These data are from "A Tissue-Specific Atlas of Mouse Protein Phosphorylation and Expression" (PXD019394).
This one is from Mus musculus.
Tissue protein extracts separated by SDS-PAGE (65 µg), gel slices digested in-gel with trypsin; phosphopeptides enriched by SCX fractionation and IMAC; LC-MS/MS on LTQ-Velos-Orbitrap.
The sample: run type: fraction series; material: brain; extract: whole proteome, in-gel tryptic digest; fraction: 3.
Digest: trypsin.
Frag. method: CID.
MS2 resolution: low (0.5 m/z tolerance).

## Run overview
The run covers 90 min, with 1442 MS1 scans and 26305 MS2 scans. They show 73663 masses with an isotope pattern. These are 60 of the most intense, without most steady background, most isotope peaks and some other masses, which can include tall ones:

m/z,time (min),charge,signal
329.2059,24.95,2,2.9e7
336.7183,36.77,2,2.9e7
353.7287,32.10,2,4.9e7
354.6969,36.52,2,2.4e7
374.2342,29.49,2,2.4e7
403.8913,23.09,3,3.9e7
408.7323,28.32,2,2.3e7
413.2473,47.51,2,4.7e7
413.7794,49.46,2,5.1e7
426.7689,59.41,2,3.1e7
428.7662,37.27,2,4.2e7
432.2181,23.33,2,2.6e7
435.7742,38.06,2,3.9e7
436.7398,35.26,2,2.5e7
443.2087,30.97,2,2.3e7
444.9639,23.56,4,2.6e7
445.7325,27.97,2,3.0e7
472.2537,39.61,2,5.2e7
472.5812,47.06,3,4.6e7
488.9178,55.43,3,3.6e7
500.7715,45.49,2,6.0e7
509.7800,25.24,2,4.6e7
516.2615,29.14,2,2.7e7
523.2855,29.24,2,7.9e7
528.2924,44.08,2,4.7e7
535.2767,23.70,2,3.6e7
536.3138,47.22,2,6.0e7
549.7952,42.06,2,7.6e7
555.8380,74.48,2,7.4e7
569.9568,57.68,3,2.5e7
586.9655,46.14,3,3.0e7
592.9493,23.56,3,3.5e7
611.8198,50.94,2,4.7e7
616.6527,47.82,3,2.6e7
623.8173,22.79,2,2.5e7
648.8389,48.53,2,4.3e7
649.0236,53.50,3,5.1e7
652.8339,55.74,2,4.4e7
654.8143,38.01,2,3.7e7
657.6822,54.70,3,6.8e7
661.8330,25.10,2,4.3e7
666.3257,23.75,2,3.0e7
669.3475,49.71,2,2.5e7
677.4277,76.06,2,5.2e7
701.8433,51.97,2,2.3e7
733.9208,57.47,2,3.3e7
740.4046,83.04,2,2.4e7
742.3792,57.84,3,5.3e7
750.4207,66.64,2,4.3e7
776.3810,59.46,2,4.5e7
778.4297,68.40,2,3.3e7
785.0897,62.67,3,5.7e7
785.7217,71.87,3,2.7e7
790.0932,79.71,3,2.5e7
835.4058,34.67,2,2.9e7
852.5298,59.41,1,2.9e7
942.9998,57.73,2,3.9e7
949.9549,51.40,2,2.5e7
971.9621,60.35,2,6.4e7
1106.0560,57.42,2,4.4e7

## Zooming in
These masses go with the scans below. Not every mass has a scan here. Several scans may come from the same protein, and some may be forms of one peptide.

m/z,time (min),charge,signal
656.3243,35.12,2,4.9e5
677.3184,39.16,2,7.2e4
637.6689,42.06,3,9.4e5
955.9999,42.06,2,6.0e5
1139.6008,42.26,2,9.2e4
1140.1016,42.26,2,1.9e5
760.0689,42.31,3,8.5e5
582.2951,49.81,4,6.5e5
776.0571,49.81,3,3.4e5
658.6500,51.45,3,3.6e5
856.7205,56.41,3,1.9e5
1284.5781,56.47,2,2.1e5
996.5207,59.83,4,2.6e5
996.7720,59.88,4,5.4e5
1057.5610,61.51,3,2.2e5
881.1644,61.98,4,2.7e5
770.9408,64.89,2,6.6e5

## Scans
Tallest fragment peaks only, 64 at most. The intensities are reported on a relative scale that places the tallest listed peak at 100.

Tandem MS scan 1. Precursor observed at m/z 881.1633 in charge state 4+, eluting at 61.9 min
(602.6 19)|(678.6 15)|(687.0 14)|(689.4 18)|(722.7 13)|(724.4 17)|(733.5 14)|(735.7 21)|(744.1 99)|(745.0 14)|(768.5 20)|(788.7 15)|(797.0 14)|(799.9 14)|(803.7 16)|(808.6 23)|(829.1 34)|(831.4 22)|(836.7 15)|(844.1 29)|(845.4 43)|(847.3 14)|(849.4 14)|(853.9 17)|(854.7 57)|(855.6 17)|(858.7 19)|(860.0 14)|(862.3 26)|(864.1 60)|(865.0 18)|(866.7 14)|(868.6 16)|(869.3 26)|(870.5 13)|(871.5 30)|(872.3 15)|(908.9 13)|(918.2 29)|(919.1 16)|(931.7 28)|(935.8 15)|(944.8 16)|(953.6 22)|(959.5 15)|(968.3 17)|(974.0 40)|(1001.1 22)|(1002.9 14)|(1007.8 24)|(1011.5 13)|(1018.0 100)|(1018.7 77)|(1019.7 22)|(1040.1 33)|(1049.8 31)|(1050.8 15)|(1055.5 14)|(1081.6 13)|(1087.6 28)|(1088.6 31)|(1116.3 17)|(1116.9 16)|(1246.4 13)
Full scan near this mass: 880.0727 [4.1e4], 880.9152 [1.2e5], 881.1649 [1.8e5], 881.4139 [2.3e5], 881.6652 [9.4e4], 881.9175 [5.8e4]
Explained peaks: 689.4 y6+, 931.7 y8+, 844.1 y15++, 918.2 b16++, 953.6 b17++, 1018.0 b18++, 1246.4 b22++, 864.1 b23+++, 974.0 b26+++, 1049.8 b28+++, 744.1 y13++ or b20+++, 1087.6 b9-H2O+ or b29+++
Match: GGYHYYHNLETQAGGWAEPPDFVQNSVQLSR selected as M+1 [75%] or GGYHYYHN[Deamidated]LETQAGGWAEPPDFVQNSVQLSR [10%] or none of these [15%]
Protein: Ras GTPase-activating-like protein IQGAP1 (Iqgap1, Q9JKF1)

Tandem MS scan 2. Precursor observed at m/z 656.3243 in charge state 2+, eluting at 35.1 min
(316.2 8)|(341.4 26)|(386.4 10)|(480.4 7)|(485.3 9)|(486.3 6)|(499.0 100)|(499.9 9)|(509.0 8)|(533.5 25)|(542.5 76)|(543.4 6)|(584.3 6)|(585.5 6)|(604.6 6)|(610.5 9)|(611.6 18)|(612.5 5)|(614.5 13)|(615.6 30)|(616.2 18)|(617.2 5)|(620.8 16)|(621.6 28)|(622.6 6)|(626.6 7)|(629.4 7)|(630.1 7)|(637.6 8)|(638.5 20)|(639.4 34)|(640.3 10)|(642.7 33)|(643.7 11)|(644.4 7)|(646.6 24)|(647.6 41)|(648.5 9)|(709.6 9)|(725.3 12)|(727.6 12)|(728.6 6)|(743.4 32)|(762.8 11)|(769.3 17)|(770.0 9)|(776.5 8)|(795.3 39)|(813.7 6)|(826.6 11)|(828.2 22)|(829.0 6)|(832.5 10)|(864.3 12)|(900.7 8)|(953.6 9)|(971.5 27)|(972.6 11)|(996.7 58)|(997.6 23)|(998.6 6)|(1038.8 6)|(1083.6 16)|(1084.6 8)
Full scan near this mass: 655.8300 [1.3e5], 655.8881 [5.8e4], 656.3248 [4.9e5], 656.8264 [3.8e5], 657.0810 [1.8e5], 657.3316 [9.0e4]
Explained peaks: 341.4 y3+, 626.6 y6+, 996.7 y10+, 499.0 y10++, 1083.6 y11+, 542.5 y11++, 316.2 b3+, 629.4 b6+, 971.5 b10+, 953.6 b10-H2O+, 647.6 prec-H2O++, 972.6 b10+ isotope, 997.6 y10+ isotope, 1084.6 y11+ isotope
Match: DLSPSEGDVAPPK [99%]
Protein: Capping protein inhibiting regulator of actin like (Cracdl, E9Q3M9)

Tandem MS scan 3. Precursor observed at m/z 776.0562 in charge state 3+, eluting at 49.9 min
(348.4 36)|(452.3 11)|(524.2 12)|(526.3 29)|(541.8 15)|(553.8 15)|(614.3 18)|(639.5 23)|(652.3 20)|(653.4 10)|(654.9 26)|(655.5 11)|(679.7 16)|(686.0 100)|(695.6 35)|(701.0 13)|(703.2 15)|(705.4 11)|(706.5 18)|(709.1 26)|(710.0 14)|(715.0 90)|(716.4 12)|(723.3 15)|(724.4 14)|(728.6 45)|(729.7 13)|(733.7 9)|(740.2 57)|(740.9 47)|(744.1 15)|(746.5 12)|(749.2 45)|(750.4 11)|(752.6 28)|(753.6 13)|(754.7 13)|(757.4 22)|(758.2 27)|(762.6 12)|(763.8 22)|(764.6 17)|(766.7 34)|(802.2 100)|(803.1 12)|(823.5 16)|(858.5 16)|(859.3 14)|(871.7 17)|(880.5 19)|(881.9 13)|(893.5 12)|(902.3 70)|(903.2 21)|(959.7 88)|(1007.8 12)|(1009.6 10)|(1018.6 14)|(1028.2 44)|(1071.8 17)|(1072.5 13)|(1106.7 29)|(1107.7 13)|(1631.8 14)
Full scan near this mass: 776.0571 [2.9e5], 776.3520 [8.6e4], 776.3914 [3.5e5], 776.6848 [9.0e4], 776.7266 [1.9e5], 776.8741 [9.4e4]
Explained peaks: 695.6 y6+, 348.4 y6++, 541.8 y10++, 654.9 y12++, 728.6 y13++, 802.2 y14++, 858.5 y15++, 902.3 y16++, 959.7 y17++, 1028.2 y18++, 1071.8 y19++, 715.0 y19+++, 752.6 y20+++, 524.2 b5+, 1018.6 b9+, 1631.8 b15+, 686.0 y18+++ or b13-H2O++
Match: ALSHDSIFFPESGQDPARPVR [99%]
Protein: Capping protein inhibiting regulator of actin like (Cracdl, E9Q3M9)

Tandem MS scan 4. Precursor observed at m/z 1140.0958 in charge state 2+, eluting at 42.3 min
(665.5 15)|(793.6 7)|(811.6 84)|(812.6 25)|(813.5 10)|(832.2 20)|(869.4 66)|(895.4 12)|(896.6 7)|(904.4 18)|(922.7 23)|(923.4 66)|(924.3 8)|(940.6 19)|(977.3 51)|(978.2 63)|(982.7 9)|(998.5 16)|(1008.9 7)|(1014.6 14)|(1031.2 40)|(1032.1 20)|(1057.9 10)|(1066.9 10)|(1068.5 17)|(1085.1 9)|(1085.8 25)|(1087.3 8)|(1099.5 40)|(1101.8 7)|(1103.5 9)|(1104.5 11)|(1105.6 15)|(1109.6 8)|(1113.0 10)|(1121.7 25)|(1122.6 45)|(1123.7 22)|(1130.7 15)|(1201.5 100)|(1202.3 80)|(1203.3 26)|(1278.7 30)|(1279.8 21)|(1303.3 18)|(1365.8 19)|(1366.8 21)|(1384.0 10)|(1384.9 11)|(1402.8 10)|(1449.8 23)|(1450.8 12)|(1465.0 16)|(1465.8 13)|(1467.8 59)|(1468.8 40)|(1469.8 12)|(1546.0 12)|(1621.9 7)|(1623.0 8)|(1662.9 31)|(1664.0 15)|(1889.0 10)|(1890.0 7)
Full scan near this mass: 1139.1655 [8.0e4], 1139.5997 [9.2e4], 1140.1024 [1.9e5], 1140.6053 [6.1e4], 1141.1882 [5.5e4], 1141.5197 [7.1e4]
Explained peaks: 811.6 y8+, 940.6 y9+, 1068.5 y10+, 1278.7 y12+, 1365.8 y13+, 1662.9 y16+, 832.2 y16++, 1104.5 y22++, 1467.8 b15+, 1621.9 b17+, 1889.0 b20+, 1008.9 b21++, 793.6 y8-H2O+, 923.4 y9-NH3+, 895.4 b10-H2O+, 1449.8 b15-H2O+, 1130.7 prec-H2O++, 812.6 y8+ isotope, 924.3 y9-NH3+ isotope, 1279.8 y12+ isotope, 1468.8 b15+ isotope, 1623.0 b17+ isotope, 1664.0 y16+ isotope, 1890.0 b20+ isotope
Match: ALVTSGSPAESPLKEPGPAVQDK selected as M+1 [98%]
Protein: Capping protein inhibiting regulator of actin like (Cracdl, E9Q3M9)

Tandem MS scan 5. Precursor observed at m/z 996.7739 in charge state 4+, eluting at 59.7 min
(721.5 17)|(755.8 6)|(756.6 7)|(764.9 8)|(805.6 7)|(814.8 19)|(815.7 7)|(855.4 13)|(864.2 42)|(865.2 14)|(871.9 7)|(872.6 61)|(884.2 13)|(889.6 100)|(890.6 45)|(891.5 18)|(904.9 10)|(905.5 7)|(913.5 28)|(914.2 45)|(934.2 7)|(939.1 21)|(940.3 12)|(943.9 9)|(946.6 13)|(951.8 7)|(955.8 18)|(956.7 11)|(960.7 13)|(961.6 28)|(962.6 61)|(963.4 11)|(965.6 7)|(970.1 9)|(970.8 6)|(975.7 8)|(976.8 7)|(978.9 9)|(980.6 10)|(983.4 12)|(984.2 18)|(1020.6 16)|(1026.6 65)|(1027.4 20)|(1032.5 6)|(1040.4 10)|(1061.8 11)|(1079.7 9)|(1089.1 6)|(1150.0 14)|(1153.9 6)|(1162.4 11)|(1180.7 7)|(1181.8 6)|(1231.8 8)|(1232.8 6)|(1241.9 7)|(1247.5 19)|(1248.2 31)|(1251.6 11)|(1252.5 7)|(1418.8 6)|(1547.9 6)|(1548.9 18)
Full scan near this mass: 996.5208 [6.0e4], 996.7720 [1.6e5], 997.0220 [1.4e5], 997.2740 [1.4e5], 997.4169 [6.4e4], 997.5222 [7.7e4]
Explained peaks: 721.5 y7+, 889.6 y9+, 960.7 y10+, 1061.8 y11+, 904.9 y19++, 764.9 b13++, 864.2 b15++, 913.5 b16++, 1040.4 b18++, 1547.9 b29++, 1150.0 b33+++, 872.6 y9-NH3+, 1079.7 y22++ or b19-H2O++, 1247.5 y36+++ or b36+++, 890.6 y9+ isotope
Match: QDQSVQKEEELTLVVVPRPEGVGTESSTAPAPSPPVPK selected as M+1 [75%] or Q[Deamidated]DQSVQKEEELTLVVVPRPEGVGTESSTAPAPSPPVPK [5%] or none of these [20%]
Either deamidation, or the instrument picked a heavier isotope.
Protein: Capping protein inhibiting regulator of actin like (Cracdl, E9Q3M9), if the peptide is right

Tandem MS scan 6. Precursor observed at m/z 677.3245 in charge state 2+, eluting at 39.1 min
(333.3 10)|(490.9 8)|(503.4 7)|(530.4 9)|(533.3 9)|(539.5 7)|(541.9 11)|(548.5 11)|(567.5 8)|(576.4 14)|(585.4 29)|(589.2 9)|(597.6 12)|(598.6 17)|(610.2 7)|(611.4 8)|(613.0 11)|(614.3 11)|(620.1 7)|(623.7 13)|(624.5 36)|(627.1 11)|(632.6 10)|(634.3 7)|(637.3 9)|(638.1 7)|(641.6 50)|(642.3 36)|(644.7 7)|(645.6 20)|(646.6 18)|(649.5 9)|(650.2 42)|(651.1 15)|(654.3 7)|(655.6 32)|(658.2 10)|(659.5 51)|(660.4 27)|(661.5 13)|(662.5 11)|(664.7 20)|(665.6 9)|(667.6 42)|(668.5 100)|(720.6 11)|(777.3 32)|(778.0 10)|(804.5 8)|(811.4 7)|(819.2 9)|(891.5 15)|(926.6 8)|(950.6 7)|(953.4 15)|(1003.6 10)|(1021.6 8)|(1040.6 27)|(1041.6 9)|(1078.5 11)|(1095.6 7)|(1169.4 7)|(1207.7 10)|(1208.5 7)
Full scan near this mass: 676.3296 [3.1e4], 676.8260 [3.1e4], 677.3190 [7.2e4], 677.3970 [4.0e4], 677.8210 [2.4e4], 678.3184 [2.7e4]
Explained peaks: 333.3 y2+, 533.3 y4+, 634.3 y5+, 953.4 y8+, 1040.6 y9+, 1169.4 y10+, 585.4 y10++, 641.6 y11++, 1021.6 b10+, 1207.7 b11+, 1003.6 b10-H2O+, 668.5 prec-H2O++, 1041.6 y9+ isotope, 1208.5 b11+ isotope
Match: ALESGDM[Oxidation]TTVWK [75%] or none of these [25%]
Protein: Ras GTPase-activating-like protein IQGAP1 (Iqgap1, Q9JKF1), if the peptide is right

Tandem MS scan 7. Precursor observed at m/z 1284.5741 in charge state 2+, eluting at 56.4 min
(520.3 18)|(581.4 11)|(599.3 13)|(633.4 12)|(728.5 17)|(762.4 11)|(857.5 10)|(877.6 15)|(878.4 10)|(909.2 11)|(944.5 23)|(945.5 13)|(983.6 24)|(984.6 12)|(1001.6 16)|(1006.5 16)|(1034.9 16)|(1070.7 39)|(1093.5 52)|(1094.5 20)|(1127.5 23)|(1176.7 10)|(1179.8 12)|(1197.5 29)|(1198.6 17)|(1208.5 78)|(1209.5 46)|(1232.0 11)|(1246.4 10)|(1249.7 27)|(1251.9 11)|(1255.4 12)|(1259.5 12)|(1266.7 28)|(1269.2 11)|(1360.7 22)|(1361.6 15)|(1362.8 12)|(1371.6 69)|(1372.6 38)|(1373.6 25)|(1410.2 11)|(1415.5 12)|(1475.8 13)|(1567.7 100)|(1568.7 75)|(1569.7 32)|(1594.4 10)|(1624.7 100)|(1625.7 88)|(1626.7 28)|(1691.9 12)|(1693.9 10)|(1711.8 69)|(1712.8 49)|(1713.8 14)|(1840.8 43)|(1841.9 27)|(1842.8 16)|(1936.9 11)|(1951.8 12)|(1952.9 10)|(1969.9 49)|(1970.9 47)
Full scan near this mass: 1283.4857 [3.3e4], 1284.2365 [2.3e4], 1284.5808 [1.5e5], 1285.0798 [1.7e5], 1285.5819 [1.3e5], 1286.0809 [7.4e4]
Explained peaks: 520.3 y4+, 633.4 y5+, 762.4 y6+, 877.6 y7+, 1006.5 y8+, 1093.5 y9+, 1208.5 y10+, 1371.6 y11+, 1567.7 y13+, 1624.7 y14+, 1711.8 y15+, 1840.8 y16+, 1969.9 y17+, 1070.7 y19++, 1176.7 y21++, 599.3 b6+, 728.5 b7+, 857.5 b8+, 944.5 b9+, 1001.6 b10+, 1360.7 b13+, 1475.8 b14+, 1691.9 b16+, 1951.8 y17-H2O+, 581.4 b6-H2O+, 983.6 b10-H2O+, 878.4 y7+ isotope, 945.5 b9+ isotope, 984.6 b10-H2O+ isotope, 1094.5 y9+ isotope, 1209.5 y10+ isotope, 1361.6 b13+ isotope, 1372.6 y11+ isotope, 1568.7 y13+ isotope, 1625.7 y14+ isotope, 1712.8 y15+ isotope, 1841.9 y16+ isotope, 1970.9 y17+ isotope
Match: SEVIAVEESGPVYDSEDELEESR [99%]
Protein: Capping protein inhibiting regulator of actin like (Cracdl, E9Q3M9)

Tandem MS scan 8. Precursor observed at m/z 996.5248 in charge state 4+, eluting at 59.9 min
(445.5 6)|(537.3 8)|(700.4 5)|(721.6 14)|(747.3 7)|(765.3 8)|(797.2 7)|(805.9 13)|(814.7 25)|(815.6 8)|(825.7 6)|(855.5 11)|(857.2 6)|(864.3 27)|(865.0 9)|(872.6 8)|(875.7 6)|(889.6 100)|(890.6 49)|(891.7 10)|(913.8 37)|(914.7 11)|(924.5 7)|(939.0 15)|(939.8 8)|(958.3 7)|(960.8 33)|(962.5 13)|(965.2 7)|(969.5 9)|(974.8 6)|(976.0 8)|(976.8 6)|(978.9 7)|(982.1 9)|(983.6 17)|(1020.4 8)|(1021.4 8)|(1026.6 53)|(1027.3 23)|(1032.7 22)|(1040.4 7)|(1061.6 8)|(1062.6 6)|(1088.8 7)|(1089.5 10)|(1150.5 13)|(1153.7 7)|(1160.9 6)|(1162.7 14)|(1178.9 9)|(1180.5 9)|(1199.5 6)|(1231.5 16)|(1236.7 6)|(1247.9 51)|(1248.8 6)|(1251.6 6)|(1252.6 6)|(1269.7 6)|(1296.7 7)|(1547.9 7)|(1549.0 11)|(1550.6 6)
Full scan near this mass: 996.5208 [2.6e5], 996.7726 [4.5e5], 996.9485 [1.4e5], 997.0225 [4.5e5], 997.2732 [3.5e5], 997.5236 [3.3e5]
Explained peaks: 721.6 y7+, 889.6 y9+, 445.5 y9++, 960.8 y10+, 1061.6 y11+, 1178.9 y24++, 857.2 y26+++, 765.3 b13++, 864.3 b15++, 913.8 b16++, 1040.4 b18++, 1088.8 b19++, 1231.5 b22++, 1547.9 b29++, 872.6 y9-NH3+, 1296.7 b11-H2O+, 814.7 b7+ or b14++, 890.6 y9+ isotope, 1062.6 y11+ isotope
Match: QDQSVQKEEELTLVVVPRPEGVGTESSTAPAPSPPVPK [90%]
Protein: Capping protein inhibiting regulator of actin like (Cracdl, E9Q3M9)

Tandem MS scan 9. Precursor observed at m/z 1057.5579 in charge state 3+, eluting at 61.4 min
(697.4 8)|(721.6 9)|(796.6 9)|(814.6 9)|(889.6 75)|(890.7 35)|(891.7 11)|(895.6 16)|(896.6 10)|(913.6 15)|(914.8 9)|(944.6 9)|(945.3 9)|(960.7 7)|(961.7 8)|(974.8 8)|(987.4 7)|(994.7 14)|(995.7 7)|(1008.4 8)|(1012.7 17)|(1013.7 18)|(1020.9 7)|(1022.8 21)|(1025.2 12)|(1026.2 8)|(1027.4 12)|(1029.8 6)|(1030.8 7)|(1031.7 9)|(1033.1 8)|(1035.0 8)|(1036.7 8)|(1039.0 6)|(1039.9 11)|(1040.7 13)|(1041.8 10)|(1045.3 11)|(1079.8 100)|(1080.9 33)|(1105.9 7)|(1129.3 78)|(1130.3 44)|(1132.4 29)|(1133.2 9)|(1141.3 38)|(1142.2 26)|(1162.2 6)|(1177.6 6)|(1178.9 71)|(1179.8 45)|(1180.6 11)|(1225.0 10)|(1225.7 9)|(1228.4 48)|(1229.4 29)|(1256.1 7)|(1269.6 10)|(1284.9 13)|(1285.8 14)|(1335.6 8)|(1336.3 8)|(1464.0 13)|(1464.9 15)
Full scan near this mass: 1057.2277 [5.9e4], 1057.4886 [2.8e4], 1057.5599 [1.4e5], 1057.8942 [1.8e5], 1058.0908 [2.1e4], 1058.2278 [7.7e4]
Explained peaks: 721.6 y7+, 889.6 y9+, 960.7 y10+, 1079.8 y22++, 1129.3 y23++, 1178.9 y24++, 1228.4 y25++, 1284.9 y26++, 1335.6 y27++, 814.6 b7+, 913.6 b8+, 1012.7 b9+, 1105.9 b21++, 1141.3 b22++, 1464.0 b29++, 697.4 b6-H2O+, 796.6 b7-H2O+, 994.7 b9-H2O+, 1132.4 b22-H2O++, 895.6 b8-H2O+ or y19-H2O++, 890.7 y9+ isotope, 914.8 b8+ isotope, 995.7 b9-H2O+ isotope
Match: EEELTLVVVPRPEGVGTESSTAPAPSPPVPK selected as M+1 [35%] or none of these [65%]
Protein: Capping protein inhibiting regulator of actin like (Cracdl, E9Q3M9), if the peptide is right

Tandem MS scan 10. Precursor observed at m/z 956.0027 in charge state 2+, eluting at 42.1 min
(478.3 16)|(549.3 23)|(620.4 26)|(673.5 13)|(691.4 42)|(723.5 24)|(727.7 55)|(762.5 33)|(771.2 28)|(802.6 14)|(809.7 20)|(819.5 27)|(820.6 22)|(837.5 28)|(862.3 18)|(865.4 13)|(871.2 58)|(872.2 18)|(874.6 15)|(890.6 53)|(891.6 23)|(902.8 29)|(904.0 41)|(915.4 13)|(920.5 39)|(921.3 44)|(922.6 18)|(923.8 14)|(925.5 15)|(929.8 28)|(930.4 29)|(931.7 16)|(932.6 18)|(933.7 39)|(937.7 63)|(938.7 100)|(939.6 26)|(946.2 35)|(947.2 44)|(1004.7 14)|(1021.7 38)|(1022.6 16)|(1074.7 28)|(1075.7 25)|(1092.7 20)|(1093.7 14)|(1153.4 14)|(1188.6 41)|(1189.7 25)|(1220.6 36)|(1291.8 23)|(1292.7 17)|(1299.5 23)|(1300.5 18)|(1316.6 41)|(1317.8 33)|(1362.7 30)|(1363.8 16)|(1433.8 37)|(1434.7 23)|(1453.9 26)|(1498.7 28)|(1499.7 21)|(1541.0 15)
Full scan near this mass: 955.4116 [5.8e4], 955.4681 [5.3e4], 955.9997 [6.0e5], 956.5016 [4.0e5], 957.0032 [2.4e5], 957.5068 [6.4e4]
Explained peaks: 478.3 y4+, 549.3 y5+, 620.4 y6+, 691.4 y7+, 890.6 y9+, 1074.7 y11+, 1188.6 y12+, 1316.6 y13+, 1453.9 y14+, 727.7 y14++, 1541.0 y15+, 771.2 y15++, 871.2 y17++, 723.5 b7+, 837.5 b8+, 1021.7 b10+, 1092.7 b11+, 1220.6 b12+, 1291.8 b13+, 1362.7 b14+, 1433.8 b15+, 932.6 b9-H2O+, 1004.7 b10-NH3+, 819.5 y8+ or b8-H2O+, 947.2 prec-H2O++, 891.6 y9+ isotope, 1022.6 b10+ isotope, 1093.7 b11+ isotope, 1189.7 y12+ isotope, 1292.7 b13+ isotope, 1317.8 y13+ isotope, 1363.8 b14+ isotope, 1434.7 b15+ isotope
Match: GISLSHQNLAAQAAATTEK [99%]
Protein: a variant or close relative of Capping protein inhibiting regulator of actin like (Cracdl, E9Q3M9)

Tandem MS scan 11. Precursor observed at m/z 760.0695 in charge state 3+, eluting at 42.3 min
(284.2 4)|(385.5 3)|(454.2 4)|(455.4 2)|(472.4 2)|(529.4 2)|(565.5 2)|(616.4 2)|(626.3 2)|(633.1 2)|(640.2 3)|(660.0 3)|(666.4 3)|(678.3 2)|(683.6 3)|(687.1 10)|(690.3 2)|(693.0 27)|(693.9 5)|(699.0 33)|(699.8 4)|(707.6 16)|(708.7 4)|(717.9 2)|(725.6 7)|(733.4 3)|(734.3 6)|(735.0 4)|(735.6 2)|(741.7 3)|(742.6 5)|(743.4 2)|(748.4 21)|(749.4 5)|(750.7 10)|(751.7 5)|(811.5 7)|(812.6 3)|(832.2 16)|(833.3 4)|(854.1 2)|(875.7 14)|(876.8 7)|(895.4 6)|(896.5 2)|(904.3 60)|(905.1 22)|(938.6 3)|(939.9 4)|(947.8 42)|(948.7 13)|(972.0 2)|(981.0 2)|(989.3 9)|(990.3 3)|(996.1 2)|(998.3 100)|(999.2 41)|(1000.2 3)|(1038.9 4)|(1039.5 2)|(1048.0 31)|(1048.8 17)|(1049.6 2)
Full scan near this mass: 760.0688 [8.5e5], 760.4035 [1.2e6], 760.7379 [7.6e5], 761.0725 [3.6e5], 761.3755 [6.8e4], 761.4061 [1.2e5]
Explained peaks: 683.6 y13++, 832.2 y16++, 875.7 y17++, 904.3 y18++, 947.8 y19++, 998.3 y20++, 1048.0 y21++, 699.0 y21+++, 284.2 b3+, 472.4 b5+, 693.0 y21-H2O+++, 454.2 b5-H2O+, 989.3 y20-H2O++ or y20-NH3++, 455.4 b5-H2O+ isotope
Match: ALVTSGSPAESPLKEPGPAVQDK [90%]
Protein: Capping protein inhibiting regulator of actin like (Cracdl, E9Q3M9)

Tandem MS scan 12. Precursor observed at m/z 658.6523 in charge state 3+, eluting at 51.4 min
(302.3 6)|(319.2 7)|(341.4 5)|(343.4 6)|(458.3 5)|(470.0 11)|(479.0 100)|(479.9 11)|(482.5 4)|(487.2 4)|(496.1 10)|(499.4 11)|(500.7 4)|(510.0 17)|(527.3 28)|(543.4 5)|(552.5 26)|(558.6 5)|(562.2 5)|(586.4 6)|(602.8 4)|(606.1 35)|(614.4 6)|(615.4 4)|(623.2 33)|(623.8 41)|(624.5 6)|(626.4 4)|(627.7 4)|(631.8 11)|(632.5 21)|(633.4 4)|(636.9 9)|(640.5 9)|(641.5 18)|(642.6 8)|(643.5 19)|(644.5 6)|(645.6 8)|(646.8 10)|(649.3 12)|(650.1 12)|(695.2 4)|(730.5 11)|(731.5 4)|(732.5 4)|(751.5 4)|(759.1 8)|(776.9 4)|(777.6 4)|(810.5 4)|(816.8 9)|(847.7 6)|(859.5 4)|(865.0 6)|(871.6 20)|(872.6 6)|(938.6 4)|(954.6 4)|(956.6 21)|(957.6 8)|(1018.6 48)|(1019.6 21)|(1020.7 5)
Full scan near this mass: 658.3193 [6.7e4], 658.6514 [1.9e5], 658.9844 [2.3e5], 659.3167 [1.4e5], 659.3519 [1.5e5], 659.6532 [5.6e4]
Against scan 3, the neutral mass is about 352.21 Da lighter. The peaks in common include scan 3's b9+. Shifted by that mass, divided by the ion's charge: scan 3's y6+ to 343.4 (y3+ here), y12++ to 479.0 (y9++ here), y13++ to 552.5 (y10++ here).
Explained peaks: 343.4 y3+, 458.3 y4+, 586.4 y5+, 643.5 y6+, 730.5 y7+, 859.5 y8+, 956.6 y9+, 479.0 y9++, 552.5 y10++, 871.6 b8+, 1018.6 b9+, 510.0 b9++, 558.6 b10++, 623.2 b11++, 759.1 b14++, 816.8 b15++, 865.0 b16++, 938.6 y9-H2O+, 470.0 y9-H2O++, 644.5 y6+ isotope, 731.5 y7+ isotope, 872.6 b8+ isotope, 957.6 y9+ isotope, 1019.6 b9+ isotope
Match: ALSHDSIFFPESGQDPAR [99%]
Protein: Capping protein inhibiting regulator of actin like (Cracdl, E9Q3M9)

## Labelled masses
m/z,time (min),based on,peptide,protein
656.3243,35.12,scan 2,DLSPSEGDVAPPK,Cracdl
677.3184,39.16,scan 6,ALESGDM[Oxidation]TTVWK (uncertain),"Iqgap1, if the peptide is right"
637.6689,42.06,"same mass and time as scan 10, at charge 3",GISLSHQNLAAQAAATTEK,a variant or close relative of Cracdl
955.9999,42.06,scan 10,GISLSHQNLAAQAAATTEK,a variant or close relative of Cracdl
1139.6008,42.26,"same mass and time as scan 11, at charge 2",ALVTSGSPAESPLKEPGPAVQDK,Cracdl
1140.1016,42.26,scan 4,ALVTSGSPAESPLKEPGPAVQDK selected as M+1,Cracdl
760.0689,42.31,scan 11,ALVTSGSPAESPLKEPGPAVQDK,Cracdl
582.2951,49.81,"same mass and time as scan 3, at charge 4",ALSHDSIFFPESGQDPARPVR,Cracdl
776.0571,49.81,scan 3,ALSHDSIFFPESGQDPARPVR,Cracdl
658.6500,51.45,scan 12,ALSHDSIFFPESGQDPAR,Cracdl
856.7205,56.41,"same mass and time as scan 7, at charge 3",SEVIAVEESGPVYDSEDELEESR,Cracdl
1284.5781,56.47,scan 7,SEVIAVEESGPVYDSEDELEESR,Cracdl
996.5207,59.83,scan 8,QDQSVQKEEELTLVVVPRPEGVGTESSTAPAPSPPVPK,Cracdl
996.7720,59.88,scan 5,QDQSVQKEEELTLVVVPRPEGVGTESSTAPAPSPPVPK selected as M+1 (uncertain),"Cracdl, if the peptide is right"
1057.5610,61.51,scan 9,EEELTLVVVPRPEGVGTESSTAPAPSPPVPK selected as M+1 (only a guess),"Cracdl, if the peptide is right"
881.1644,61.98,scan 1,GGYHYYHNLETQAGGWAEPPDFVQNSVQLSR selected as M+1 (modification uncertain),Iqgap1
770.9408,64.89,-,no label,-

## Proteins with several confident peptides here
- Scans 2, 3, 4, 7, 8, 10, 11 and 12: 7 peptides of Capping protein inhibiting regulator of actin like (Cracdl, E9Q3M9) or of its close relatives. Scans 5 and 9 may belong here too.